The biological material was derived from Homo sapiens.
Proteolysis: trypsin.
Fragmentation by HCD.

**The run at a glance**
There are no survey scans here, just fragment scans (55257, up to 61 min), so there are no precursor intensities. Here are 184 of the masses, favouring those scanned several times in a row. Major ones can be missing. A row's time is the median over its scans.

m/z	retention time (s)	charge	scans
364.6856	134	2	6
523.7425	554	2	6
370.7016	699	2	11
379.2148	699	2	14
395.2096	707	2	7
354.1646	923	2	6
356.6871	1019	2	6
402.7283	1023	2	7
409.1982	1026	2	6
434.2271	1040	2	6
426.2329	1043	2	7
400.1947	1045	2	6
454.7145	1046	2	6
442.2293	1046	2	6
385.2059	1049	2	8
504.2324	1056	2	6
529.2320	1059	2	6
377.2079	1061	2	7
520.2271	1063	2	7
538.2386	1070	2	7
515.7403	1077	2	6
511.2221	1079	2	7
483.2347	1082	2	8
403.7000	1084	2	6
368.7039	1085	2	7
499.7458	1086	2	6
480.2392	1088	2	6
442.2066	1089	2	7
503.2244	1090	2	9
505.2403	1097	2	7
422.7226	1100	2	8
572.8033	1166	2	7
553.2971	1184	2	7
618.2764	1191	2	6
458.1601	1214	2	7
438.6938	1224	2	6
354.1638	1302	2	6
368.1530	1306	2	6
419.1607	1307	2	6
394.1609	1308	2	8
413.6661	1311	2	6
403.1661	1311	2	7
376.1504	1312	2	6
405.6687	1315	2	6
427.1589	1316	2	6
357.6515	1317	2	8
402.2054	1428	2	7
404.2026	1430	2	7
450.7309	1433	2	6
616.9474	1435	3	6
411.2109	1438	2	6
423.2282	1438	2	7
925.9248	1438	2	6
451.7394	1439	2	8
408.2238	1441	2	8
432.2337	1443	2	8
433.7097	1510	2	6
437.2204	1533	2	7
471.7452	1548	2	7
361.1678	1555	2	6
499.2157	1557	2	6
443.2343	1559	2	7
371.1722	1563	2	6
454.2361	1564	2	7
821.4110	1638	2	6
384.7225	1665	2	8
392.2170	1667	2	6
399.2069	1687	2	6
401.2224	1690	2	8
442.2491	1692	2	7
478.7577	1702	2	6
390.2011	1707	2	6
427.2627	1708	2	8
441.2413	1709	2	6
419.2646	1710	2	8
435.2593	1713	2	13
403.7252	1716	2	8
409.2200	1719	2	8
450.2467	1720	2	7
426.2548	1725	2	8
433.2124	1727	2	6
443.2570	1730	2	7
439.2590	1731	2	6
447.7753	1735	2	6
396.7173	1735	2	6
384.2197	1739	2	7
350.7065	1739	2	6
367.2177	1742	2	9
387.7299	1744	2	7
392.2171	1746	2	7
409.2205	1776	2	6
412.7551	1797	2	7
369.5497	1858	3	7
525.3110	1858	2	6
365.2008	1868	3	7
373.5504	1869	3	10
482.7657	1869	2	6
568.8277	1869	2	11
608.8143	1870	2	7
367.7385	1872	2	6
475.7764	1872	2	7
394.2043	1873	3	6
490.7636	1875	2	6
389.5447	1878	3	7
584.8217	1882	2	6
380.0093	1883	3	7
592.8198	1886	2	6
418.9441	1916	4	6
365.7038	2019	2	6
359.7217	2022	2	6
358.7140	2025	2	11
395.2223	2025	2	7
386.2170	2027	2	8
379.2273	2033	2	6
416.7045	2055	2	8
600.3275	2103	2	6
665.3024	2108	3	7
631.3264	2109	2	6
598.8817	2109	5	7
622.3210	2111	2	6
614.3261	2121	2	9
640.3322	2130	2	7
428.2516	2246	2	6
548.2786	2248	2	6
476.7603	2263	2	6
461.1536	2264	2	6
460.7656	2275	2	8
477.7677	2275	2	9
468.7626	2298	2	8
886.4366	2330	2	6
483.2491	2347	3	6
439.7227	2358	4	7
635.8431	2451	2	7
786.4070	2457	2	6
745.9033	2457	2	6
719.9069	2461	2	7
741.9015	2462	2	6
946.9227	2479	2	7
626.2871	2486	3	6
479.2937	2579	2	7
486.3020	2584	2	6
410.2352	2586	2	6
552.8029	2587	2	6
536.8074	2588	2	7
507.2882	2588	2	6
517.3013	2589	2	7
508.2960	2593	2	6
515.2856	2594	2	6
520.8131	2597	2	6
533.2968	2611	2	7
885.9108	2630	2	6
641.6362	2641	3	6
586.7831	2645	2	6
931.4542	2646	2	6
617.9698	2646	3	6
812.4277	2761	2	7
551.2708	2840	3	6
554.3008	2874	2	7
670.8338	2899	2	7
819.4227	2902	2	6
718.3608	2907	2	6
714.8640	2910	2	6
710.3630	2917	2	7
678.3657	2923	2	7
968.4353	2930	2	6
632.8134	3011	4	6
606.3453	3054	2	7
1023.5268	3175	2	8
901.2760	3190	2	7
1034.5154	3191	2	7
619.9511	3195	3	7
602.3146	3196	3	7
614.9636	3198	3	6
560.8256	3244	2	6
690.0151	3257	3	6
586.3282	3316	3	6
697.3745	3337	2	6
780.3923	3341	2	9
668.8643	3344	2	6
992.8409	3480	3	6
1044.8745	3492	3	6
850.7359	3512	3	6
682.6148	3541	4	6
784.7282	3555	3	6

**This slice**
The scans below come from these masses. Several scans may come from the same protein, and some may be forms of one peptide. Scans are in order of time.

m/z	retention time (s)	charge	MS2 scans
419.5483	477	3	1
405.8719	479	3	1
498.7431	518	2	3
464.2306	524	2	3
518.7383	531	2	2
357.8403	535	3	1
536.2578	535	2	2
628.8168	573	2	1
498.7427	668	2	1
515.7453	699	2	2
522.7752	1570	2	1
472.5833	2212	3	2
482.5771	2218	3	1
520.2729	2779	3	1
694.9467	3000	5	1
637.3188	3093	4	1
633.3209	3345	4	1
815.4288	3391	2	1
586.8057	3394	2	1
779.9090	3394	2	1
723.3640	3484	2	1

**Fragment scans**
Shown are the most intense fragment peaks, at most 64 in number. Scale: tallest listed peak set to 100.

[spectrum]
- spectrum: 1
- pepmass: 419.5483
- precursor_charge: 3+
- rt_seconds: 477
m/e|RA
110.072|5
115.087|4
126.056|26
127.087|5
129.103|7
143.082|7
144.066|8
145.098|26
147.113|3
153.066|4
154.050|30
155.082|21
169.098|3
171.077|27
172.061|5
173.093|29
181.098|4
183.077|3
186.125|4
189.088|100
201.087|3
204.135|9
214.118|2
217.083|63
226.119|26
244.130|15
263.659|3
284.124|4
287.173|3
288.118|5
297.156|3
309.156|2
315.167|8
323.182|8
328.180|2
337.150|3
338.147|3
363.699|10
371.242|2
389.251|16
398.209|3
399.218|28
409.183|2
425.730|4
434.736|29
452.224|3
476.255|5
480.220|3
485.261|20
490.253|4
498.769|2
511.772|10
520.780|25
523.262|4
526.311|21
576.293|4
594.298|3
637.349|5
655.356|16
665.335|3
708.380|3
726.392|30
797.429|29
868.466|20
Sequences that fit: {"SEATAAAEHK[+57.0215]GK": "strong, 90%"}
From: Phosphoenolpyruvate carboxykinase, cytosolic [GTP] (PCK1, P35558)
Explained peaks: 147.113 y1+ +K, 204.135 y2+ +G, 389.251 y3+ +K[+57.0215], 526.311 y4+ +H, 263.659 y4++, 655.356 y5+ +E, 328.180 y5++, 726.392 y6+ +A, 363.699 y6++, 797.429 y7+ +A, 399.218 y7++, 868.466 y8+ +A, 434.736 y8++, 485.261 y9++ +T, 520.780 y10++ +A, 217.083 b2+ +SE, 288.118 b3+ +A, 129.103 y1-H2O+, 186.125 y2-H2O+, 371.242 y3-H2O+, 637.349 y5-H2O+, 708.380 y6-H2O+, 425.730 y8-H2O++, 476.255 y9-H2O++, 511.772 y10-H2O++, 576.293 y11-H2O++, 189.088 a2+, 115.087 internal-AA-CO, 143.082 internal-AA, 145.098 internal-AT-CO, 155.082 internal-AT-H2O, 173.093 internal-AT, 183.077 internal-EA-H2O, 201.087 internal-EA, 214.118 internal-AAA, 226.119 internal-ATA-H2O, 244.130 internal-ATA, 315.167 internal-ATAA, 323.182 internal-HK[+57.0215], 338.147 internal-AEH, 409.183 internal-AAEH, 452.224 internal-EHK[+57.0215], 523.262 internal-AEHK[+57.0215], 110.072 immonium H

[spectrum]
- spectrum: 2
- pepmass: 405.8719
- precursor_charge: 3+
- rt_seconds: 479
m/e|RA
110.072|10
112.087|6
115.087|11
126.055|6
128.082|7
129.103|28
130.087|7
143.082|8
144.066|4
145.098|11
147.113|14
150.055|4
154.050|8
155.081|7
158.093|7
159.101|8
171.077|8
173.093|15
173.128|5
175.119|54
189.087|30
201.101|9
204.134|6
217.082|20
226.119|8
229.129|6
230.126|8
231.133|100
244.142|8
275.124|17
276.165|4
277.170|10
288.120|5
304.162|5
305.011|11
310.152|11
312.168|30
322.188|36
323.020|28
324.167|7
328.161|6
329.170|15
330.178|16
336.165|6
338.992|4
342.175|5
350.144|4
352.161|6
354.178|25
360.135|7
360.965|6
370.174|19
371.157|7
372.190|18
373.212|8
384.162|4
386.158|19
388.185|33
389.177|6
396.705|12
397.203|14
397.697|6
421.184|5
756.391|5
Sequences that fit: {"SEATAAAEH[+15.9949]KGK": "very weak, 35%"}
From: Phosphoenolpyruvate carboxykinase, cytosolic [GTP] (PCK1, P35558), if the peptide is right
Explained peaks: 147.113 y1+ +K, 204.134 y2+ +G, 756.391 y7+, 217.082 b2+ +SE, 288.120 b3+ +A, 129.103 y1-H2O+, 130.087 y1-NH3+, 371.157 b4-H2O+, 189.087 a2+, 110.072 immonium H

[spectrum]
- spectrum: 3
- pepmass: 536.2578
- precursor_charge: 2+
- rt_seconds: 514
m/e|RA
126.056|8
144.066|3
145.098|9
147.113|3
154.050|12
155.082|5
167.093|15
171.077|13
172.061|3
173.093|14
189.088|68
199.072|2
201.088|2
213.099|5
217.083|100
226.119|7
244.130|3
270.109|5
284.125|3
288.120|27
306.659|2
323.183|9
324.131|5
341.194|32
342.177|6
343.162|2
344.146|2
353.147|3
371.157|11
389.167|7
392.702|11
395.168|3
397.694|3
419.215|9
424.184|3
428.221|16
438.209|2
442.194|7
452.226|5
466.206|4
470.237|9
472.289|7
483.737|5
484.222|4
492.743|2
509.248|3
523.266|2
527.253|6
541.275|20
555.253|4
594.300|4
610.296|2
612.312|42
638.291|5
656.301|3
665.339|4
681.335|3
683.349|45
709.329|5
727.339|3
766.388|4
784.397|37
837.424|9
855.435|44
Relative to scan 1, this peptide measures about 185.12 Da lighter. The peaks in common include scan 1's b2+, b3+ and y1+. Moved by the same mass, divided by the ion's charge: scan 1's y4+ to 341.194 (y2+ here), y5+ to 470.237 (y3+ here), y6+ to 541.275 (y4+ here), y7+ to 612.312 (y5+ here), y7++ to 306.659 (y5++ here).
Sequences that fit: {"SEATAAAEH[+57.0215]K": "moderate, 75%"}
From: Phosphoenolpyruvate carboxykinase, cytosolic [GTP] (PCK1, P35558), if the peptide is right
Explained peaks: 147.113 y1+ +K, 341.194 y2+ +H[+57.0215], 470.237 y3+ +E, 541.275 y4+ +A, 612.312 y5+ +A, 306.659 y5++, 683.349 y6+ +A, 342.177 y6++, 784.397 y7+ +T, 392.702 y7++, 855.435 y8+ +A, 428.221 y8++, 492.743 y9++ +E, 217.083 b2+ +SE, 288.120 b3+ +A, 389.167 b4+ +T, 323.183 y2-H2O+, 452.226 y3-H2O+, 523.266 y4-H2O+, 594.300 y5-H2O+, 665.339 y6-H2O+, 766.388 y7-H2O+, 837.424 y8-H2O+, 419.215 y8-H2O++, 483.737 y9-H2O++, 199.072 b2-H2O+, 270.109 b3-H2O+, 371.157 b4-H2O+, 442.194 b5-H2O+, 189.088 a2+, 527.253 parent-H2O++, 145.098 internal-AT-CO, 155.082 internal-AT-H2O, 173.093 internal-AT, 201.088 internal-EA, 226.119 internal-ATA-H2O, 244.130 internal-ATA, 324.131 internal-EH[+57.0215], 343.162 internal-AAAE, 395.168 internal-AEH[+57.0215], 466.206 internal-AAEH[+57.0215]

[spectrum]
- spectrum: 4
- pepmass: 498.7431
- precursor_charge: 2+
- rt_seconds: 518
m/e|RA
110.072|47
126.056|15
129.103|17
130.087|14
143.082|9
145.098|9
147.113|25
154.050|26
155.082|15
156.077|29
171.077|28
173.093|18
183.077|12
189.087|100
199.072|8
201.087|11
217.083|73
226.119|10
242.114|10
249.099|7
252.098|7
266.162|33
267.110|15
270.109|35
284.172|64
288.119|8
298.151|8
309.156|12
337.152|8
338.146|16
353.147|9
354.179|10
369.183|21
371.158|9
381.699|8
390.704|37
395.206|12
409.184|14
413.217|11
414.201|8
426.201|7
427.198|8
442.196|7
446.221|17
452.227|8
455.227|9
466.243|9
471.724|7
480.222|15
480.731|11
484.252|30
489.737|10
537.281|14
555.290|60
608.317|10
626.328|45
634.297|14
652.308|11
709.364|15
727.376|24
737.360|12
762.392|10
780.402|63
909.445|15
Against scan 1, the neutral mass is about 260.15 Da lighter. Recurring here: that scan's b2+, b3+ and y1+. Moved by the same mass, divided by the ion's charge: that scan's y10++ to 390.704 (y8++ here).
Sequences that fit: {"SEAT[-18.0106]AAAEHK": "moderate, 80%"}
From: Phosphoenolpyruvate carboxykinase, cytosolic [GTP] (PCK1, P35558), if the peptide is right
Explained peaks: 147.113 y1+ +K, 284.172 y2+ +H, 413.217 y3+ +E, 484.252 y4+ +A, 555.290 y5+ +A, 626.328 y6+ +A, 709.364 y7+ +T[-18.0106], 780.402 y8+ +A, 390.704 y8++, 909.445 y9+ +E, 455.227 y9++, 217.083 b2+ +SE, 288.119 b3+ +A, 371.158 b4+ +T[-18.0106], 442.196 b5+ +A, 129.103 y1-H2O+, 130.087 y1-NH3+, 266.162 y2-H2O+, 395.206 y3-H2O+, 466.243 y4-H2O+, 537.281 y5-H2O+, 608.317 y6-H2O+, 762.392 y8-H2O+, 381.699 y8-H2O++, 446.221 y9-H2O++, 199.072 b2-H2O+, 270.109 b3-H2O+, 353.147 b4-H2O+, 189.087 a2+, 414.201 a5+, 489.737 parent-H2O++, 143.082 internal-AA, 155.082 internal-AT[-18.0106], 173.093 internal-EA-CO, 183.077 internal-EA-H2O, 201.087 internal-EA, 226.119 internal-AT[-18.0106]A, 249.099 internal-EH-H2O, 267.110 internal-EH, 338.146 internal-AEH, 409.184 internal-AAEH, 110.072 immonium H

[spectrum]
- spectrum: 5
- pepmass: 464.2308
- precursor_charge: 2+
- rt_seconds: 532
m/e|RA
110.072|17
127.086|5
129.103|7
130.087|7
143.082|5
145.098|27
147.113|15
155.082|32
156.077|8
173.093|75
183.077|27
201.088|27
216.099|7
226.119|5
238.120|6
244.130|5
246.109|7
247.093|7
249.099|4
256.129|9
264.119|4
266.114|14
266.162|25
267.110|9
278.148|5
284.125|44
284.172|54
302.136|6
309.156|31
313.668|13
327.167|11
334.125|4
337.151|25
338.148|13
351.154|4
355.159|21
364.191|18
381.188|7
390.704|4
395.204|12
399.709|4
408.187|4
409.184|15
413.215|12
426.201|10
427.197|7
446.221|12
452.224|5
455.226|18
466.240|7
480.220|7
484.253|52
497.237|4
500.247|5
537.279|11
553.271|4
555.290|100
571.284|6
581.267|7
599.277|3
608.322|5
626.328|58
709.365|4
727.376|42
Sequences that fit: {"EATAAAEHK": "very strong, 99%"}
From: Phosphoenolpyruvate carboxykinase, cytosolic [GTP] (PCK1, P35558)
Explained peaks: 147.113 y1+ +K, 284.172 y2+ +H, 413.215 y3+ +E, 484.253 y4+ +A, 555.290 y5+ +A, 278.148 y5++, 626.328 y6+ +A, 313.668 y6++, 727.376 y7+ +T, 364.191 y7++, 399.709 y8++ +A, 201.088 b2+ +EA, 302.136 b3+ +T, 129.103 y1-H2O+, 130.087 y1-NH3+, 266.162 y2-H2O+, 395.204 y3-H2O+, 466.240 y4-H2O+, 537.279 y5-H2O+, 608.322 y6-H2O+, 709.365 y7-H2O+, 390.704 y8-H2O++, 183.077 b2-H2O+, 284.125 b3-H2O+, 355.159 b4-H2O+, 426.201 b5-H2O+, 497.237 b6-H2O+, 173.093 a2+, 455.226 parent-H2O++, 143.082 internal-AA, 226.119 internal-ATA-H2O, 244.130 internal-ATA, 249.099 internal-EH-H2O, 267.110 internal-EH, 338.148 internal-AEH, 409.184 internal-AAEH, 110.072 immonium H

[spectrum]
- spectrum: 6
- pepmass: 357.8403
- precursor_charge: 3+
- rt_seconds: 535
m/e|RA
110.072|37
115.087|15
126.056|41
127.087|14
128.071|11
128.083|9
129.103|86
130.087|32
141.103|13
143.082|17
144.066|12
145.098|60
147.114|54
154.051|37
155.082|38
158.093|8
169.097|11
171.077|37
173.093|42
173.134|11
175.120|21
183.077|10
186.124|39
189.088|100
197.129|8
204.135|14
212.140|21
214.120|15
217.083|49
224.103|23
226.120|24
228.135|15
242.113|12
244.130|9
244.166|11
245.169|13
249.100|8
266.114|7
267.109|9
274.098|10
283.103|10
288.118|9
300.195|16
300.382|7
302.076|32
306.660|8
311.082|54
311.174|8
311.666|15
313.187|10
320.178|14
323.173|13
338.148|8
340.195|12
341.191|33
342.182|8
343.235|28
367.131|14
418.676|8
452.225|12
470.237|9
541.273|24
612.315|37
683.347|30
Compared with scan 1, the neutral mass is about 185.12 Da lighter. Recurring here: scan 1's b2+, b3+ and y1+. Moved by the same mass, divided by the ion's charge: that scan's y4+ to 341.191 (y2+ here), y5+ to 470.237 (y3+ here), y6+ to 541.273 (y4+ here), y7+ to 612.315 (y5+ here), y7++ to 306.660 (y5++ here).
Sequences that fit: {"SEATAAAEH[+57.0215]K": "moderate, 70%"}
From: Phosphoenolpyruvate carboxykinase, cytosolic [GTP] (PCK1, P35558), if the peptide is right
Explained peaks: 147.114 y1+ +K, 341.191 y2+ +H[+57.0215], 470.237 y3+ +E, 541.273 y4+ +A, 612.315 y5+ +A, 306.660 y5++, 683.347 y6+ +A, 342.182 y6++, 217.083 b2+ +SE, 288.118 b3+ +A, 129.103 y1-H2O+, 130.087 y1-NH3+, 452.225 y3-H2O+, 189.088 a2+, 214.120 internal-AAA, 226.120 internal-ATA-H2O, 244.130 internal-ATA, 110.072 immonium H

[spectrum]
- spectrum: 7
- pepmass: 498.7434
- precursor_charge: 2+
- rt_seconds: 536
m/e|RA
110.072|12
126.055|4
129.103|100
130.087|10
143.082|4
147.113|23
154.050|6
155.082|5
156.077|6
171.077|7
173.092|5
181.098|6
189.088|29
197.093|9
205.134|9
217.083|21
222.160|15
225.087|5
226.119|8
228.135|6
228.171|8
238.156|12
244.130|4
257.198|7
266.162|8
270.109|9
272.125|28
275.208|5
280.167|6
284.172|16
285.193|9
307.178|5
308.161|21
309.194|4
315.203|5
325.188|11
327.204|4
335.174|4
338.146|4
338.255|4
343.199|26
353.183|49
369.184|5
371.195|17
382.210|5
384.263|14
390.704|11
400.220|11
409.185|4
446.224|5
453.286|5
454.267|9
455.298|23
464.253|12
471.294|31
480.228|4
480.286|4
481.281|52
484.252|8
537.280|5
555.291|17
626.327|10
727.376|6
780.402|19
Sequences that fit: {"SEAT[-18.0106]AAAEHK": "very weak, 25%"}
From: Phosphoenolpyruvate carboxykinase, cytosolic [GTP] (PCK1, P35558), if the peptide is right
Explained peaks: 147.113 y1+ +K, 284.172 y2+ +H, 484.252 y4+ +AE, 555.291 y5+ +A, 626.327 y6+ +A, 780.402 y8+ +AT[-18.0106], 390.704 y8++, 217.083 b2+ +SE, 129.103 y1-H2O+, 130.087 y1-NH3+, 266.162 y2-H2O+, 537.280 y5-H2O+, 446.224 y9-H2O++, 270.109 b3-H2O+, 189.088 a2+, 226.119 internal-AT[-18.0106]A, 272.125 internal-AAE, 338.146 internal-AEH, 409.185 internal-AAEH, 110.072 immonium H

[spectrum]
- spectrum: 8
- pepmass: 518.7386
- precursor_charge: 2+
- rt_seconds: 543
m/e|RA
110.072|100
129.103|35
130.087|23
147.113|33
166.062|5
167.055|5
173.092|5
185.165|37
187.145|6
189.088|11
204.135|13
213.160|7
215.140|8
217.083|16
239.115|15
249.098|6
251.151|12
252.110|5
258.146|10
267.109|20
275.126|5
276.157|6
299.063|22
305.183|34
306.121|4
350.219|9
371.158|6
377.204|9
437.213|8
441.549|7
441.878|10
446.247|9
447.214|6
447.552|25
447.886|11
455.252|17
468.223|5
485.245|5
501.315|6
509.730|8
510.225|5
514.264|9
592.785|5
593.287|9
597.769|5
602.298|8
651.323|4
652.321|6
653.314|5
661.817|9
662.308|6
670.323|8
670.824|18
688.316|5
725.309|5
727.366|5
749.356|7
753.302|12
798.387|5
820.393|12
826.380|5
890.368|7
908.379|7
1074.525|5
Sequences that fit: {"SEATAAAEHK with a sodium ion in place of a proton (+21.982 Da); the site is not settled": "weak, 40%"}
From: Phosphoenolpyruvate carboxykinase, cytosolic [GTP] (PCK1, P35558), if the peptide is right
Explained peaks: 147.113 y1+ +K, 749.356 y7+, 820.393 y8+ +A, 217.083 b2+ +SE, 753.302 b8+, 890.368 b9+ +H, 129.103 y1-H2O+, 130.087 y1-NH3+, 371.158 b4-H2O+, 189.088 a2+, 725.309 a8+, 509.730 parent-H2O++, 510.225 parent-NH3++, 110.072 immonium H

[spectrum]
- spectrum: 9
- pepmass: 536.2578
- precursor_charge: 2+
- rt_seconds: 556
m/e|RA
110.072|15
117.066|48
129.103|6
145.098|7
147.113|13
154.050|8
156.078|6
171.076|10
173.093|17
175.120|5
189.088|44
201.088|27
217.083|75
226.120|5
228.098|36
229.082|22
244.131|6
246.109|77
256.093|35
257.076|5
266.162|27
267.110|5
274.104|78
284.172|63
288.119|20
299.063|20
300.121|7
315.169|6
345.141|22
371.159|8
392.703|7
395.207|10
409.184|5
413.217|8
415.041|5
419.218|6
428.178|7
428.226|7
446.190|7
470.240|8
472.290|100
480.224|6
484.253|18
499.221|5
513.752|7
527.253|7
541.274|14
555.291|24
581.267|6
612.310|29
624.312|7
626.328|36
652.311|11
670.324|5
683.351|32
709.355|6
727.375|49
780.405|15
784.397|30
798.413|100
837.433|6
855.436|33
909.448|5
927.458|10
Compared with scan 5, the neutral mass is about 144.05 Da heavier. Recurring here: that scan's y1+, y2+, y3+, y4+, y5+, y6+ and y7+. Moved by the same mass: scan 5's b2+ to 345.141 (b3+ here), b3+ to 446.190 (b4+ here).
Sequences that fit: {"[+57.0215]-SEATAAAEHK": "moderate, 70%"}
From: Phosphoenolpyruvate carboxykinase, cytosolic [GTP] (PCK1, P35558), if the peptide is right
Explained peaks: 147.113 y1+ +K, 284.172 y2+ +H, 413.217 y3+ +E, 484.253 y4+ +A, 555.291 y5+ +A, 626.328 y6+ +A, 727.375 y7+ +T, 798.413 y8+ +A, 927.458 y9+ +E, 274.104 b2+ +[+57.0215]-SE, 345.141 b3+ +A, 446.190 b4+ +T, 129.103 y1-H2O+, 266.162 y2-H2O+, 395.207 y3-H2O+, 780.405 y8-H2O+, 909.448 y9-H2O+, 256.093 b2-H2O+, 428.178 b4-H2O+, 499.221 b5-H2O+, 117.066 a1+, 246.109 a2+, 527.253 parent-H2O++, 145.098 internal-AT-CO, 173.093 internal-AT, 201.088 internal-EA, 226.120 internal-ATA-H2O, 244.131 internal-ATA, 267.110 internal-EH, 315.169 internal-ATAA, 409.184 internal-AAEH, 110.072 immonium H

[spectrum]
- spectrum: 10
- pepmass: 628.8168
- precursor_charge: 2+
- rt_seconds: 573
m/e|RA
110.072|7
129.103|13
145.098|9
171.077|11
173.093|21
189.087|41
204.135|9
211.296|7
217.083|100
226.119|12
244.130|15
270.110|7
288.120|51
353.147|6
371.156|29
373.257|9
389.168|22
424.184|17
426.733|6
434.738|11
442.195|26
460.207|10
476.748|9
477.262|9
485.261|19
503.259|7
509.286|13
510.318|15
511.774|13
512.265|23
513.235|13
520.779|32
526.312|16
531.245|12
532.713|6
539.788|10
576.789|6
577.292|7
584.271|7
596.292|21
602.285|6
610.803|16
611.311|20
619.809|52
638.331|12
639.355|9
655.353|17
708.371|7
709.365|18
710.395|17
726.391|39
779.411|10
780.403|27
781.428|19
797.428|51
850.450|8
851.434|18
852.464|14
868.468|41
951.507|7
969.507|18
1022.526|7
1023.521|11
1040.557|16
The same neutral mass as scan 1, at another charge, but 2 min later. Shared peaks include scan 1's y4+, y5+, y6+, y7+, y8+, y8++, y9++ and y10++.
Sequences that fit: {"SEATAAAEHK[+57.0215]GK": "weak, 50%", "SEATAAAEH[+57.0215]KGK": "very weak, 20%"}
From: Phosphoenolpyruvate carboxykinase, cytosolic [GTP] (PCK1, P35558), if the peptide is right
Explained peaks, assuming the first: 204.135 y2+ +GK, 526.312 y4+ +HK[+57.0215], 655.353 y5+ +E, 726.391 y6+ +A, 797.428 y7+ +A, 868.468 y8+ +A, 434.738 y8++, 969.507 y9+ +T, 485.261 y9++, 1040.557 y10+ +A, 520.779 y10++, 217.083 b2+ +SE, 288.120 b3+ +A, 389.168 b4+ +T, 460.207 b5+ +A, 531.245 b6+ +A, 602.285 b7+ +A, 129.103 y1-H2O+, 509.286 y4-NH3+, 638.331 y5-NH3+, 709.365 y6-NH3+, 779.411 y7-H2O+, 780.403 y7-NH3+, 850.450 y8-H2O+, 851.434 y8-NH3+, 951.507 y9-H2O+, 476.748 y9-NH3++, 1023.521 y10-NH3+, 511.774 y10-H2O++, 512.265 y10-NH3++, 576.789 y11-NH3++, 270.110 b3-H2O+, 371.156 b4-H2O+, 442.195 b5-H2O+, 513.235 b6-H2O+, 584.271 b7-H2O+, 189.087 a2+, 619.809 parent-H2O++, 145.098 internal-AT-CO, 173.093 internal-AT, 226.119 internal-ATA-H2O, 244.130 internal-ATA, 110.072 immonium H, 577.292 y11-NH3++ isotope

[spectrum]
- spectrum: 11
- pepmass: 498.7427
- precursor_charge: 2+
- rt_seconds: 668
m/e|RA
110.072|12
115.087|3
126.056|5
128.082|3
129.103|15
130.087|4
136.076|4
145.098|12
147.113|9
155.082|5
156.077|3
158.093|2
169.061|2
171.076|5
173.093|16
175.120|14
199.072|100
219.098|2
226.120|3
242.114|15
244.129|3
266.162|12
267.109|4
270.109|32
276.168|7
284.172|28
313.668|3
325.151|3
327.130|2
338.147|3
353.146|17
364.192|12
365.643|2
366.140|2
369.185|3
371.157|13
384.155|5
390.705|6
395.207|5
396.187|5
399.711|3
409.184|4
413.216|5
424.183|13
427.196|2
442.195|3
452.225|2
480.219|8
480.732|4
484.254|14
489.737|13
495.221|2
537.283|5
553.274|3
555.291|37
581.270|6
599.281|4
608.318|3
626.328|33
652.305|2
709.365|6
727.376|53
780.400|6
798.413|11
Against scan 5, this peptide measures about 69.02 Da heavier. Recurring here: scan 5's y3+, y4+, y5+, y6+, y6++, y7+, y7++ and y8++. Shifted by that mass: scan 5's b2+ to 270.109 (b3+ here), b3+ to 371.157 (b4+ here).
Sequences that fit: {"S[-18.0106]EATAAAEHK": "weak, 60%", "SE[-18.0106]ATAAAEHK": "very weak, 30%"}
From: Phosphoenolpyruvate carboxykinase, cytosolic [GTP] (PCK1, P35558)
Explained peaks, assuming the first: 147.113 y1+ +K, 284.172 y2+ +H, 413.216 y3+ +E, 484.254 y4+ +A, 555.291 y5+ +A, 626.328 y6+ +A, 313.668 y6++, 727.376 y7+ +T, 364.192 y7++, 798.413 y8+ +A, 399.711 y8++, 199.072 b2+ +S[-18.0106]E, 270.109 b3+ +A, 371.157 b4+ +T, 442.195 b5+ +A, 129.103 y1-H2O+, 130.087 y1-NH3+, 266.162 y2-H2O+, 395.207 y3-H2O+, 396.187 y3-NH3+, 537.283 y5-H2O+, 608.318 y6-H2O+, 709.365 y7-H2O+, 780.400 y8-H2O+, 390.705 y8-H2O++, 353.146 b4-H2O+, 424.183 b5-H2O+, 495.221 b6-H2O+, 171.076 a2+, 242.114 a3+, 489.737 parent-H2O++, 145.098 internal-AT-CO, 155.082 internal-AT-H2O, 173.093 internal-AT, 226.120 internal-ATA-H2O, 244.129 internal-ATA, 267.109 internal-EH, 338.147 internal-AEH, 409.184 internal-AAEH, 110.072 immonium H

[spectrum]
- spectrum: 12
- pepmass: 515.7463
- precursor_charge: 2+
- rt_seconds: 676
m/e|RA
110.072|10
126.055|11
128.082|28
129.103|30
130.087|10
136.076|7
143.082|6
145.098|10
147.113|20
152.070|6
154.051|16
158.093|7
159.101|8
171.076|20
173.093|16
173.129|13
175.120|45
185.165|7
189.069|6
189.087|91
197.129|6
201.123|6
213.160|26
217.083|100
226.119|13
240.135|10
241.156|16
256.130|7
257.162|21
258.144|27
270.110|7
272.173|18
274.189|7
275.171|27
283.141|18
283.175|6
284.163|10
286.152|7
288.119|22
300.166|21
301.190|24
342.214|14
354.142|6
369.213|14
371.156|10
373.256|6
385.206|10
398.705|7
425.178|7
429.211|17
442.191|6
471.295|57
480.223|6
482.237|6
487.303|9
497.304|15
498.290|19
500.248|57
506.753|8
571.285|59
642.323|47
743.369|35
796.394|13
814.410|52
Relative to scan 1, the neutral mass is about 226.15 Da lighter. Shared peaks include that scan's b2+, b3+ and y1+. Shifted by that mass: scan 1's y4+ to 300.166 (y2+ here), y5+ to 429.211 (y3+ here), y6+ to 500.248 (y4+ here), y7+ to 571.285 (y5+ here), y8+ to 642.323 (y6+ here).
Sequences that fit: {"SEATAAAEH[+15.9949]K": "strong, 90%"}
From: Phosphoenolpyruvate carboxykinase, cytosolic [GTP] (PCK1, P35558)
Explained peaks: 147.113 y1+ +K, 300.166 y2+ +H[+15.9949], 429.211 y3+ +E, 500.248 y4+ +A, 571.285 y5+ +A, 642.323 y6+ +A, 743.369 y7+ +T, 814.410 y8+ +A, 217.083 b2+ +SE, 288.119 b3+ +A, 129.103 y1-H2O+, 130.087 y1-NH3+, 283.141 y2-NH3+, 482.237 y4-H2O+, 796.394 y8-H2O+, 398.705 y8-H2O++, 270.110 b3-H2O+, 371.156 b4-H2O+, 442.191 b5-H2O+, 189.087 a2+, 143.082 internal-AA, 145.098 internal-AT-CO, 173.093 internal-AT, 354.142 internal-AEH[+15.9949], 425.178 internal-AAEH[+15.9949], 110.072 immonium H

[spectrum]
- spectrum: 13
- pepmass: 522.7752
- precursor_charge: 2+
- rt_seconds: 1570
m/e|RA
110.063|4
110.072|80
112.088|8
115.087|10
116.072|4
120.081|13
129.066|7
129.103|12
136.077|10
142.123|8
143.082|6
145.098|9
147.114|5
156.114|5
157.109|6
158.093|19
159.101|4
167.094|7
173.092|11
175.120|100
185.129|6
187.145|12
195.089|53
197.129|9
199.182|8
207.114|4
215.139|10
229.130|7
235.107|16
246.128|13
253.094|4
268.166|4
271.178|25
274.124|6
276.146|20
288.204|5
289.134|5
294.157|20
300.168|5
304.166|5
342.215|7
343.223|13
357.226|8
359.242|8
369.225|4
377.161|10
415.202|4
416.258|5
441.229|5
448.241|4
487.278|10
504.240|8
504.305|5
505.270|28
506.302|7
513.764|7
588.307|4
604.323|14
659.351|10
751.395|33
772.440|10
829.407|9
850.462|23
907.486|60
Sequences that fit: {"HGVFVGAAMR": "very strong, 99%"}
From: Phosphoenolpyruvate carboxykinase, cytosolic [GTP] (PCK1, P35558)
Explained peaks: 175.120 y1+ +R, 448.241 y4+ +AAM, 604.323 y6+ +VG, 751.395 y7+ +F, 850.462 y8+ +V, 907.486 y9+ +G, 195.089 b2+ +HG, 294.157 b3+ +V, 441.229 b4+ +F, 157.109 y1-H2O+, 158.093 y1-NH3+, 289.134 y2-NH3+, 276.146 b3-H2O+, 167.094 a2+, 513.764 parent-H2O++, 115.087 internal-AA-CO, 129.066 internal-GA, 143.082 internal-AA, 274.124 internal-AAM, 304.166 internal-GVF, 110.072 immonium H, 112.088 immonium R-NH3, 120.081 immonium F

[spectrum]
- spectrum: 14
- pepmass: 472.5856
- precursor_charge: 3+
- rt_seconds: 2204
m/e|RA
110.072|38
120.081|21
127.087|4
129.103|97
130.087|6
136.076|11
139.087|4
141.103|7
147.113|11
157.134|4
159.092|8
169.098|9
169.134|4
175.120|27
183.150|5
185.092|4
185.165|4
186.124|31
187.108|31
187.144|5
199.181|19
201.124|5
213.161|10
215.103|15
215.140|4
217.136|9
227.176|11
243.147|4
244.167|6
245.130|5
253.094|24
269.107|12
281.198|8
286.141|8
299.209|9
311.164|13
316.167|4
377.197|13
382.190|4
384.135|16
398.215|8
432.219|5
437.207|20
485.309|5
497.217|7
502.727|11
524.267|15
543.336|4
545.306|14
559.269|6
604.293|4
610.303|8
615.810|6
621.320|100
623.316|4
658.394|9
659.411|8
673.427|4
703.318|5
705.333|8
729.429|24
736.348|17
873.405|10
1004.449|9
Sequences that fit: {"GKIIMHDPFAMR": "very strong, 99%"}
From: Phosphoenolpyruvate carboxykinase, cytosolic [GTP] (PCK1, P35558) (or a close relative)
Explained peaks: 175.120 y1+ +R, 377.197 y3+ +AM, 524.267 y4+ +F, 621.320 y5+ +P, 311.164 y5++, 736.348 y6+ +D, 873.405 y7+ +H, 437.207 y7++, 1004.449 y8+ +M, 502.727 y8++, 559.269 y9++ +I, 615.810 y10++ +I, 186.124 b2+ +GK, 299.209 b3+ +I, 543.336 b5+ +IM, 398.215 b7++ +HD, 604.293 y5-NH3+, 169.098 b2-NH3+, 281.198 b3-H2O+, 141.103 b3-H2O++, 199.181 internal-II-CO, 217.136 internal-PF-CO, 227.176 internal-II, 245.130 internal-PF, 253.094 internal-HD, 269.107 internal-MH, 316.167 internal-PFA, 382.190 internal-IMH, 384.135 internal-MHD, 497.217 internal-IMHD, 110.072 immonium H, 120.081 immonium F

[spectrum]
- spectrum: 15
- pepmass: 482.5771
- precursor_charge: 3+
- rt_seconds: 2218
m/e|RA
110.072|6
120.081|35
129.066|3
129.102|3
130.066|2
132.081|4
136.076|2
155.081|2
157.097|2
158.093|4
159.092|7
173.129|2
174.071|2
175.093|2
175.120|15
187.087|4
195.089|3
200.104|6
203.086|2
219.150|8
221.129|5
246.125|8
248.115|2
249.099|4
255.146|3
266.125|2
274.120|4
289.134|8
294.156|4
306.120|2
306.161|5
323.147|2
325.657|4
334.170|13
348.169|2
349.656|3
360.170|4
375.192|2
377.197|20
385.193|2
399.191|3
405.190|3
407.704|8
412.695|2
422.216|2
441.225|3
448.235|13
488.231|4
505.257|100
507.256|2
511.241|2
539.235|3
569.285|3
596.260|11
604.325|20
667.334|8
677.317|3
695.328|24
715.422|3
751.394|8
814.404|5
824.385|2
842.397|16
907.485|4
Against scan 13, the neutral mass is about 401.17 Da heavier. The peaks in common include that scan's y1+, y4+, y6+, y7+ and y9+. Moved by the same mass: that scan's b2+ to 596.260 (b5+ here), b3+ to 695.328 (b6+ here), b4+ to 842.397 (b7+ here).
Sequences that fit: {"SWQHGVFVGAAMR": "very strong, 99%"}
From: Phosphoenolpyruvate carboxykinase, cytosolic [GTP] (PCK1, P35558)
Explained peaks: 175.120 y1+ +R, 306.161 y2+ +M, 377.197 y3+ +A, 448.235 y4+ +A, 505.257 y5+ +G, 604.325 y6+ +V, 751.394 y7+ +F, 907.485 y9+ +GV, 274.120 b2+ +SW, 539.235 b4+ +QH, 596.260 b5+ +G, 695.328 b6+ +V, 348.169 b6++, 842.397 b7+ +F, 158.093 y1-NH3+, 289.134 y2-NH3+, 360.170 y3-NH3+, 488.231 y5-NH3+, 294.156 y6-NH3++, 677.317 b6-H2O+, 824.385 b7-H2O+, 412.695 b7-H2O++, 246.125 a2+, 511.241 a4+, 667.334 a6+, 814.404 a7+, 129.066 internal-GA, 129.102 internal-GV-CO, 157.097 internal-GV, 195.089 internal-HG, 200.104 internal-GAA, 203.086 internal-AM, 266.125 internal-QH, 323.147 internal-QHG, 422.216 internal-QHGV, 441.225 internal-HGVF, 110.072 immonium H, 120.081 immonium F, 159.092 immonium W

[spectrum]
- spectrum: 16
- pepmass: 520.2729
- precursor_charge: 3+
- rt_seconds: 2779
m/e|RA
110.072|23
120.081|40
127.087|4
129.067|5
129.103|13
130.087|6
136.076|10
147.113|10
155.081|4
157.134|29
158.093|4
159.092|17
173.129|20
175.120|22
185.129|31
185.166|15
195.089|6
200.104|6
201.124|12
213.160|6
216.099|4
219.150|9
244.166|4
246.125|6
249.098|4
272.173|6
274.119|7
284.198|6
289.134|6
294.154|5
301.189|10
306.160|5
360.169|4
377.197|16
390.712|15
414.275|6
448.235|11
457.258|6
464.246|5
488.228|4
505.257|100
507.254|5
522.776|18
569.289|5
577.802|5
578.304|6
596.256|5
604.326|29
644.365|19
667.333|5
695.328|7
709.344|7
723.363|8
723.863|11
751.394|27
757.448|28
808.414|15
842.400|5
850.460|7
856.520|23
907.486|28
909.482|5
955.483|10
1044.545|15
Relative to scan 15, this peptide measures about 113.09 Da heavier. The peaks in common include that scan's y1+, y2+, y3+, y4+, y5+, y6+, y7+ and y9+. Shifted by that mass: that scan's b5+ to 709.344 (b6+ here), b6+ to 808.414 (b7+ here), b7+ to 955.483 (b8+ here).
Sequences that fit: {"LSWQHGVFVGAAMR": "very strong, 99%"}
From: Phosphoenolpyruvate carboxykinase, cytosolic [GTP] (PCK1, P35558)
Explained peaks: 175.120 y1+ +R, 306.160 y2+ +M, 377.197 y3+ +A, 448.235 y4+ +A, 505.257 y5+ +G, 604.326 y6+ +V, 751.394 y7+ +F, 850.460 y8+ +V, 907.486 y9+ +G, 1044.545 y10+ +H, 522.776 y10++, 723.363 y13++ +SWQ, 201.124 b2+ +LS, 709.344 b6+, 808.414 b7+ +V, 955.483 b8+ +F, 158.093 y1-NH3+, 289.134 y2-NH3+, 360.169 y3-NH3+, 488.228 y5-NH3+, 294.154 y6-NH3++, 173.129 a2+, 129.067 internal-GA, 195.089 internal-HG, 200.104 internal-GAA, 246.125 internal-SW-CO, 274.119 internal-SW, 110.072 immonium H, 120.081 immonium F, 159.092 immonium W, 723.863 y13++ isotope

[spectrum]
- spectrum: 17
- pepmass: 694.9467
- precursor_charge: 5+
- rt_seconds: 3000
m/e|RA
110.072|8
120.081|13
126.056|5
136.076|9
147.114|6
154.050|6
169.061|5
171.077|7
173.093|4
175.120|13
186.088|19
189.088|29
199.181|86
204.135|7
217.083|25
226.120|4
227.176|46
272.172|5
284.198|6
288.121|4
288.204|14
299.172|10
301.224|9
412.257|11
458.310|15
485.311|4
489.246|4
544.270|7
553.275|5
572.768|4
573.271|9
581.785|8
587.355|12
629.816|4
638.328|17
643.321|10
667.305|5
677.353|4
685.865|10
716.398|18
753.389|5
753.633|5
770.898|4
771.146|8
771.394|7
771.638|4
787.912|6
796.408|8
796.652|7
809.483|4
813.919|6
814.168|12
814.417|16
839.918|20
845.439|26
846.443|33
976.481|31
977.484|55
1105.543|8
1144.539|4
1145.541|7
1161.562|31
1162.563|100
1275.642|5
Sequences that fit: {"SEATAAAEHKGKIIMHDPFAMRPFFGYNFGK at M+2": "weak, 55%"}
From: Phosphoenolpyruvate carboxykinase, cytosolic [GTP] (PCK1, P35558), if the peptide is right
Explained peaks: 147.114 y1+ +K, 204.135 y2+ +G, 839.918 y14++, 217.083 b2+ +SE, 288.121 b3+ +A, 189.088 a2+, 110.072 immonium H, 120.081 immonium F, 136.076 immonium Y

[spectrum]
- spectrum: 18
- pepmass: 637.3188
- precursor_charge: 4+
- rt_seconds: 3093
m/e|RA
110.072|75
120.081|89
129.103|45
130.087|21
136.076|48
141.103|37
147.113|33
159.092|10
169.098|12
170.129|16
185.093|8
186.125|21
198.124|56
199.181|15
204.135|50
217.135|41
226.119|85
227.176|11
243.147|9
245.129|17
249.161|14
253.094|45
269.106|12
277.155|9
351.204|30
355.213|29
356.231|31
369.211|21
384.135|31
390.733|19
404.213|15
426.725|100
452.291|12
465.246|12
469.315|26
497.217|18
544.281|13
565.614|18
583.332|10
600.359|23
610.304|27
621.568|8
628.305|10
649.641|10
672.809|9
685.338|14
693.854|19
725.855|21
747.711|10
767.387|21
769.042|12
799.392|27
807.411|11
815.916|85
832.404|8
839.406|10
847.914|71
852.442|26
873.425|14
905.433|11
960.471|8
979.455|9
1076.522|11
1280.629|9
Sequences that fit: {"[+57.0215]-GKIIMHDPFAM[+15.9949]RPFFGYNFGK": "weak, 40%", "GK[+57.0215]IIMHDPFAM[+15.9949]RPFFGYNFGK": "very weak, 30%"}
From: Phosphoenolpyruvate carboxykinase, cytosolic [GTP] (PCK1, P35558), if the peptide is right
Explained peaks, assuming the first: 147.113 y1+ +K, 204.135 y2+ +G, 351.204 y3+ +F, 465.246 y4+ +N, 628.305 y5+ +Y, 685.338 y6+ +G, 832.404 y7+ +F, 1076.522 y9+ +PF, 725.855 y12++ +AM[+15.9949]R, 799.392 y13++ +F, 847.914 y14++ +P, 565.614 y14+++, 905.433 y15++ +D, 649.641 y16+++ +H, 243.147 b2+ +[+57.0215]-GK, 356.231 b3+ +I, 469.315 b4+ +I, 600.359 b5+ +M, 369.211 b6++ +H, 852.442 b7+ +D, 426.725 b7++, 129.103 y1-H2O+, 130.087 y1-NH3+, 186.125 y2-H2O+, 693.854 y12-CH4SO++, 767.387 y13-CH4SO++, 815.916 y14-CH4SO++, 839.406 y14-NH3++, 873.425 y15-CH4SO++, 226.119 b2-NH3+, 452.291 b4-NH3+, 583.332 b5-NH3+, 199.181 internal-II-CO, 217.135 internal-PF-CO, 227.176 internal-II, 245.129 internal-PF, 253.094 internal-HD, 269.106 internal-MH, 384.135 internal-MHD, 497.217 internal-IMHD, 110.072 immonium H, 120.081 immonium F, 136.076 immonium Y

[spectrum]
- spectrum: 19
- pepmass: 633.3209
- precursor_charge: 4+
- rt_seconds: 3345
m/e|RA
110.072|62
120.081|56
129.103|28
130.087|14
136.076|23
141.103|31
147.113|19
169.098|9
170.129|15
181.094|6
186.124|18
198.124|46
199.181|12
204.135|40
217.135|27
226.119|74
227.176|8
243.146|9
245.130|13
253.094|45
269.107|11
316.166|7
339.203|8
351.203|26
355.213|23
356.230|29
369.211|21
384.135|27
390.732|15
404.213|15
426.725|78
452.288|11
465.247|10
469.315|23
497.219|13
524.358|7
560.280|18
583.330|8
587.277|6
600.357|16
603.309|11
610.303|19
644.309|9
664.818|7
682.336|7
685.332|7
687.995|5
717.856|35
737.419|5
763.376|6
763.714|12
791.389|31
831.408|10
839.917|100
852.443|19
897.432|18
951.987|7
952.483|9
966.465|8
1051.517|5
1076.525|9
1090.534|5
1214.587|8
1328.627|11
Sequences that fit: {"[+57.0215]-GKIIMHDPFAMRPFFGYNFGK": "weak, 45%", "GK[+57.0215]IIMHDPFAMRPFFGYNFGK": "very weak, 30%"}
From: Phosphoenolpyruvate carboxykinase, cytosolic [GTP] (PCK1, P35558), if the peptide is right
Explained peaks, assuming the first: 147.113 y1+ +K, 204.135 y2+ +G, 351.203 y3+ +F, 465.247 y4+ +N, 685.332 y6+ +GY, 1076.525 y9+ +PFF, 682.336 y11++ +MR, 717.856 y12++ +A, 791.389 y13++ +F, 839.917 y14++ +P, 560.280 y14+++, 897.432 y15++ +D, 644.309 y16+++ +H, 687.995 y17+++ +M, 763.376 y19+++ +II, 243.146 b2+ +[+57.0215]-GK, 356.230 b3+ +I, 469.315 b4+ +I, 600.357 b5+ +M, 737.419 b6+ +H, 369.211 b6++, 852.443 b7+ +D, 426.725 b7++, 951.987 b16++, 1090.534 b18++ +YN, 129.103 y1-H2O+, 130.087 y1-NH3+, 186.124 y2-H2O+, 831.408 y14-NH3++, 226.119 b2-NH3+, 339.203 b3-NH3+, 452.288 b4-NH3+, 583.330 b5-NH3+, 199.181 internal-II-CO, 217.135 internal-PF-CO, 227.176 internal-II, 245.130 internal-PF, 253.094 internal-HD, 269.107 internal-MH, 316.166 internal-PFA, 384.135 internal-MHD, 497.219 internal-IMHD, 603.309 internal-PFAMR, 110.072 immonium H, 120.081 immonium F, 136.076 immonium Y, 763.714 y19+++ isotope, 952.483 b16++ isotope

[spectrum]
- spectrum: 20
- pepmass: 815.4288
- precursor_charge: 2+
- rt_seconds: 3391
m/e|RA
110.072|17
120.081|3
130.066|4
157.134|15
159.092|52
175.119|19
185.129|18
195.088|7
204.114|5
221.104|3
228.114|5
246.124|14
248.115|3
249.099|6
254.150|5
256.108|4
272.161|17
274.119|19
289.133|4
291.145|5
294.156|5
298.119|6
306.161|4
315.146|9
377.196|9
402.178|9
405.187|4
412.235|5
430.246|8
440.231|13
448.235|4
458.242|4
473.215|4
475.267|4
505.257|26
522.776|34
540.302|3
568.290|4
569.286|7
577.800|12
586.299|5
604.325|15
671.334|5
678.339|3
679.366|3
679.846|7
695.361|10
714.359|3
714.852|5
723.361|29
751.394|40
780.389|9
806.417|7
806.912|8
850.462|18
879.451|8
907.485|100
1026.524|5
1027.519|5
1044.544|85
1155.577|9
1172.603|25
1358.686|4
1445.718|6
Compared with scan 16, this peptide measures about 71.05 Da heavier. The peaks in common include that scan's y4+, y5+, y6+, y7+, y8+, y9+, y10+ and y10++. Moved by the same mass: scan 16's b6+ to 780.389 (b7+ here), b7+ to 879.451 (b8+ here), b8+ to 1026.524 (b9+ here).
Sequences that fit: {"ALSWQHGVFVGAAMR": "strong, 90%"}
From: Phosphoenolpyruvate carboxykinase, cytosolic [GTP] (PCK1, P35558)
Explained peaks: 175.119 y1+ +R, 306.161 y2+ +M, 377.196 y3+ +A, 448.235 y4+ +A, 505.257 y5+ +G, 604.325 y6+ +V, 751.394 y7+ +F, 850.462 y8+ +V, 907.485 y9+ +G, 1044.544 y10+ +H, 522.776 y10++, 1172.603 y11+ +Q, 1358.686 y12+ +W, 679.846 y12++, 1445.718 y13+ +S, 185.129 b2+ +AL, 272.161 b3+ +S, 458.242 b4+ +W, 586.299 b5+ +Q, 723.361 b6+ +H, 780.389 b7+ +G, 879.451 b8+ +V, 440.231 b8++, 1026.524 b9+ +F, 289.133 y2-NH3+, 1027.519 y10-NH3+, 1155.577 y11-NH3+, 671.334 y12-NH3++, 714.359 y13-H2O++, 714.852 y13-NH3++, 254.150 b3-H2O+, 568.290 b5-H2O+, 157.134 a2+, 430.246 a4+, 695.361 a6+, 806.417 parent-H2O++, 806.912 parent-NH3++, 195.088 internal-HG, 246.124 internal-SW-CO, 256.108 internal-SW-H2O, 274.119 internal-SW, 294.156 internal-HGV, 315.146 internal-WQ, 402.178 internal-SWQ, 110.072 immonium H, 120.081 immonium F, 159.092 immonium W

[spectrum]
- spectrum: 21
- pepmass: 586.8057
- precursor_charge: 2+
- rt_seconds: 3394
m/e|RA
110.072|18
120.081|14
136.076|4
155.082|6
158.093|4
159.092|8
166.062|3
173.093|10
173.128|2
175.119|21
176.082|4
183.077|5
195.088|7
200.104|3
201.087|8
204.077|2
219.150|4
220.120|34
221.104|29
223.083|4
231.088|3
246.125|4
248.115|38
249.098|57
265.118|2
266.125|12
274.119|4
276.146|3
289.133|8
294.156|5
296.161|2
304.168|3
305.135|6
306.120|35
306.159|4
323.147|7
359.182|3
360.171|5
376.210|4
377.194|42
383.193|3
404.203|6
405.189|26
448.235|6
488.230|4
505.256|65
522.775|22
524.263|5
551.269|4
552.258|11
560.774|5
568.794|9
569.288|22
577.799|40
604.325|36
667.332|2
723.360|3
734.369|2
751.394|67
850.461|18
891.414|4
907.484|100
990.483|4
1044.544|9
Against scan 13, this peptide measures about 128.06 Da heavier. Shared peaks include scan 13's y1+, y4+, y6+, y7+, y8+ and y9+. Moved by the same mass: that scan's b2+ to 323.147 (b3+ here), b4+ to 569.288 (b5+ here).
Sequences that fit: {"QHGVFVGAAMR": "very strong, 99%"}
From: Phosphoenolpyruvate carboxykinase, cytosolic [GTP] (PCK1, P35558)
Explained peaks: 175.119 y1+ +R, 306.159 y2+ +M, 377.194 y3+ +A, 448.235 y4+ +A, 505.256 y5+ +G, 604.325 y6+ +V, 751.394 y7+ +F, 850.461 y8+ +V, 907.484 y9+ +G, 1044.544 y10+ +H, 522.775 y10++, 266.125 b2+ +QH, 323.147 b3+ +G, 569.288 b5+ +VF, 158.093 y1-NH3+, 289.133 y2-NH3+, 360.171 y3-NH3+, 488.230 y5-NH3+, 294.156 y6-NH3++, 734.369 y7-NH3+, 248.115 b2-H2O+, 249.098 b2-NH3+, 305.135 b3-H2O+, 306.120 b3-NH3+, 404.203 b4-H2O+, 405.189 b4-NH3+, 551.269 b5-H2O+, 552.258 b5-NH3+, 577.799 parent-H2O++, 195.088 internal-HG, 200.104 internal-GAA, 304.168 internal-GVF, 110.072 immonium H, 120.081 immonium F

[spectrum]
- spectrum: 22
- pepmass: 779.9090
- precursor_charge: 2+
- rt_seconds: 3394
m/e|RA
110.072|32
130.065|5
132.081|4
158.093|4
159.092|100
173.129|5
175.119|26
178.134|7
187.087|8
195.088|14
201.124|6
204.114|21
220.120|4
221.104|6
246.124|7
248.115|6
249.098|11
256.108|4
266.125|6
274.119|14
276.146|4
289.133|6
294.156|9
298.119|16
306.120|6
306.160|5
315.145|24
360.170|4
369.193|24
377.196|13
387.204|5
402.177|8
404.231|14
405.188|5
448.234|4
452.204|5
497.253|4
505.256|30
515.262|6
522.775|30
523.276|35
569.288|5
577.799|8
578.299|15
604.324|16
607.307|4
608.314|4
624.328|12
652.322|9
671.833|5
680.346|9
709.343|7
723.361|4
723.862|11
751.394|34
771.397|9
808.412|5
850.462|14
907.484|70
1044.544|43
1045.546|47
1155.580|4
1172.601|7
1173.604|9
The same neutral mass as scan 16, in a different charge state, but 10 min later. Recurring here: scan 16's y5+, y6+, y7+, y8+, y9+, y10+, y10++ and y13++.
Sequences that fit: {"LSWQHGVFVGAAMR": "strong, 90%"}
From: Phosphoenolpyruvate carboxykinase, cytosolic [GTP] (PCK1, P35558)
Explained peaks: 175.119 y1+ +R, 306.160 y2+ +M, 377.196 y3+ +A, 448.234 y4+ +A, 505.256 y5+ +G, 604.324 y6+ +V, 751.394 y7+ +F, 850.462 y8+ +V, 907.484 y9+ +G, 1044.544 y10+ +H, 522.775 y10++, 1172.601 y11+ +Q, 723.361 y13++ +SW, 201.124 b2+ +LS, 387.204 b3+ +W, 515.262 b4+ +Q, 652.322 b5+ +H, 709.343 b6+ +G, 808.412 b7+ +V, 158.093 y1-NH3+, 289.133 y2-NH3+, 360.170 y3-NH3+, 1155.580 y11-NH3+, 369.193 b3-H2O+, 497.253 b4-H2O+, 173.129 a2+, 624.328 a5+, 195.088 internal-HG, 246.124 internal-SW-CO, 256.108 internal-SW-H2O, 266.125 internal-QH, 274.119 internal-SW, 294.156 internal-HGV, 315.145 internal-WQ, 402.177 internal-SWQ, 452.204 internal-WQH, 110.072 immonium H, 159.092 immonium W, 523.276 y10++ isotope, 1045.546 y10+ isotope, 1173.604 y11+ isotope

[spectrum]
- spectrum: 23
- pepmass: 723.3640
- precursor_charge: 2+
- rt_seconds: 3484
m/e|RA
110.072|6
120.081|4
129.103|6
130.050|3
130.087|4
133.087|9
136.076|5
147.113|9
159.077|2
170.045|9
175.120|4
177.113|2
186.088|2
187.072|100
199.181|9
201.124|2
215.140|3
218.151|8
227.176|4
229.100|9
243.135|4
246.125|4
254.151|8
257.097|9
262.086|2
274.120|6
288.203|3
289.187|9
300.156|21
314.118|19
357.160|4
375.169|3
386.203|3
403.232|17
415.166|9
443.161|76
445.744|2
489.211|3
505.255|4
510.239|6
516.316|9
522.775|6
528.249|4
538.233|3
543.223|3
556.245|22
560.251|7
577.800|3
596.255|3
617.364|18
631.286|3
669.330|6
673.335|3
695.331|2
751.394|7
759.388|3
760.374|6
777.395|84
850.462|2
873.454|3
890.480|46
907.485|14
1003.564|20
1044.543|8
Same neutral mass as scan 15, at another charge, but 21 min later. The peaks in common include that scan's b2+, b5+, b6+, y1+, y5+, y7+ and y9+.
Sequences that fit: {"SWQHGVFVGAAMR": "strong, 85%"}
From: Phosphoenolpyruvate carboxykinase, cytosolic [GTP] (PCK1, P35558)
Explained peaks: 175.120 y1+ +R, 505.255 y5+, 751.394 y7+ +FV, 850.462 y8+ +V, 907.485 y9+ +G, 1044.543 y10+ +H, 522.775 y10++, 274.120 b2+ +SW, 596.255 b5+ +QHG, 695.331 b6+ +V, 246.125 a2+, 110.072 immonium H, 120.081 immonium F

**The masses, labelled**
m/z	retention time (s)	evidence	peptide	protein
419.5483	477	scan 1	SEATAAAEHK[+57.0215]GK	PCK1
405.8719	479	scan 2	SEATAAAEH[+15.9949]KGK (only a guess)	PCK1, if the peptide is right
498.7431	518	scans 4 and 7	SEAT[-18.0106]AAAEHK (uncertain)	PCK1, if the peptide is right
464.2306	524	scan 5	EATAAAEHK	PCK1
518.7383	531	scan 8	SEATAAAEHK + a sodium ion in place of a proton (+21.982 Da) (site open) (only a guess)	PCK1, if the peptide is right
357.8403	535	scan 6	SEATAAAEH[+57.0215]K (uncertain)	PCK1, if the peptide is right
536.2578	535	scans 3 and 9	SEATAAAEH[+57.0215]K (uncertain)	PCK1, if the peptide is right
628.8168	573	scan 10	SEATAAAEHK[+57.0215]GK (uncertain)	PCK1, if the peptide is right
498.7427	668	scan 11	S[-18.0106]EATAAAEHK (site uncertain)	PCK1
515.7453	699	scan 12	SEATAAAEH[+15.9949]K	PCK1
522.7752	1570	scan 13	HGVFVGAAMR	PCK1
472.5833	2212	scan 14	GKIIMHDPFAMR	PCK1 (or a close relative)
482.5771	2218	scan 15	SWQHGVFVGAAMR	PCK1
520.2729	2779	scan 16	LSWQHGVFVGAAMR	PCK1
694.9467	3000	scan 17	SEATAAAEHKGKIIMHDPFAMRPFFGYNFGK at M+2 (uncertain)	PCK1, if the peptide is right
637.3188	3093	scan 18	[+57.0215]-GKIIMHDPFAM[+15.9949]RPFFGYNFGK (only a guess)	PCK1, if the peptide is right
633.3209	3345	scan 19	[+57.0215]-GKIIMHDPFAMRPFFGYNFGK (only a guess)	PCK1, if the peptide is right
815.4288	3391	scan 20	ALSWQHGVFVGAAMR	PCK1
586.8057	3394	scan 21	QHGVFVGAAMR	PCK1
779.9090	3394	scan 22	LSWQHGVFVGAAMR	PCK1
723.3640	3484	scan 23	SWQHGVFVGAAMR	PCK1

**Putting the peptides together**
- Scans 1, 5, 11, 12, 13, 14, 15, 16, 20, 21, 22 and 23: 9 peptides of Phosphoenolpyruvate carboxykinase, cytosolic [GTP] (PCK1, P35558). These scans cover residues 447-483 of its 622 residues. 1 of the peptides could also come from a close relative. Scans 2, 3, 4, 6, 7, 8, 9, 10, 17, 18 and 19 may belong here too.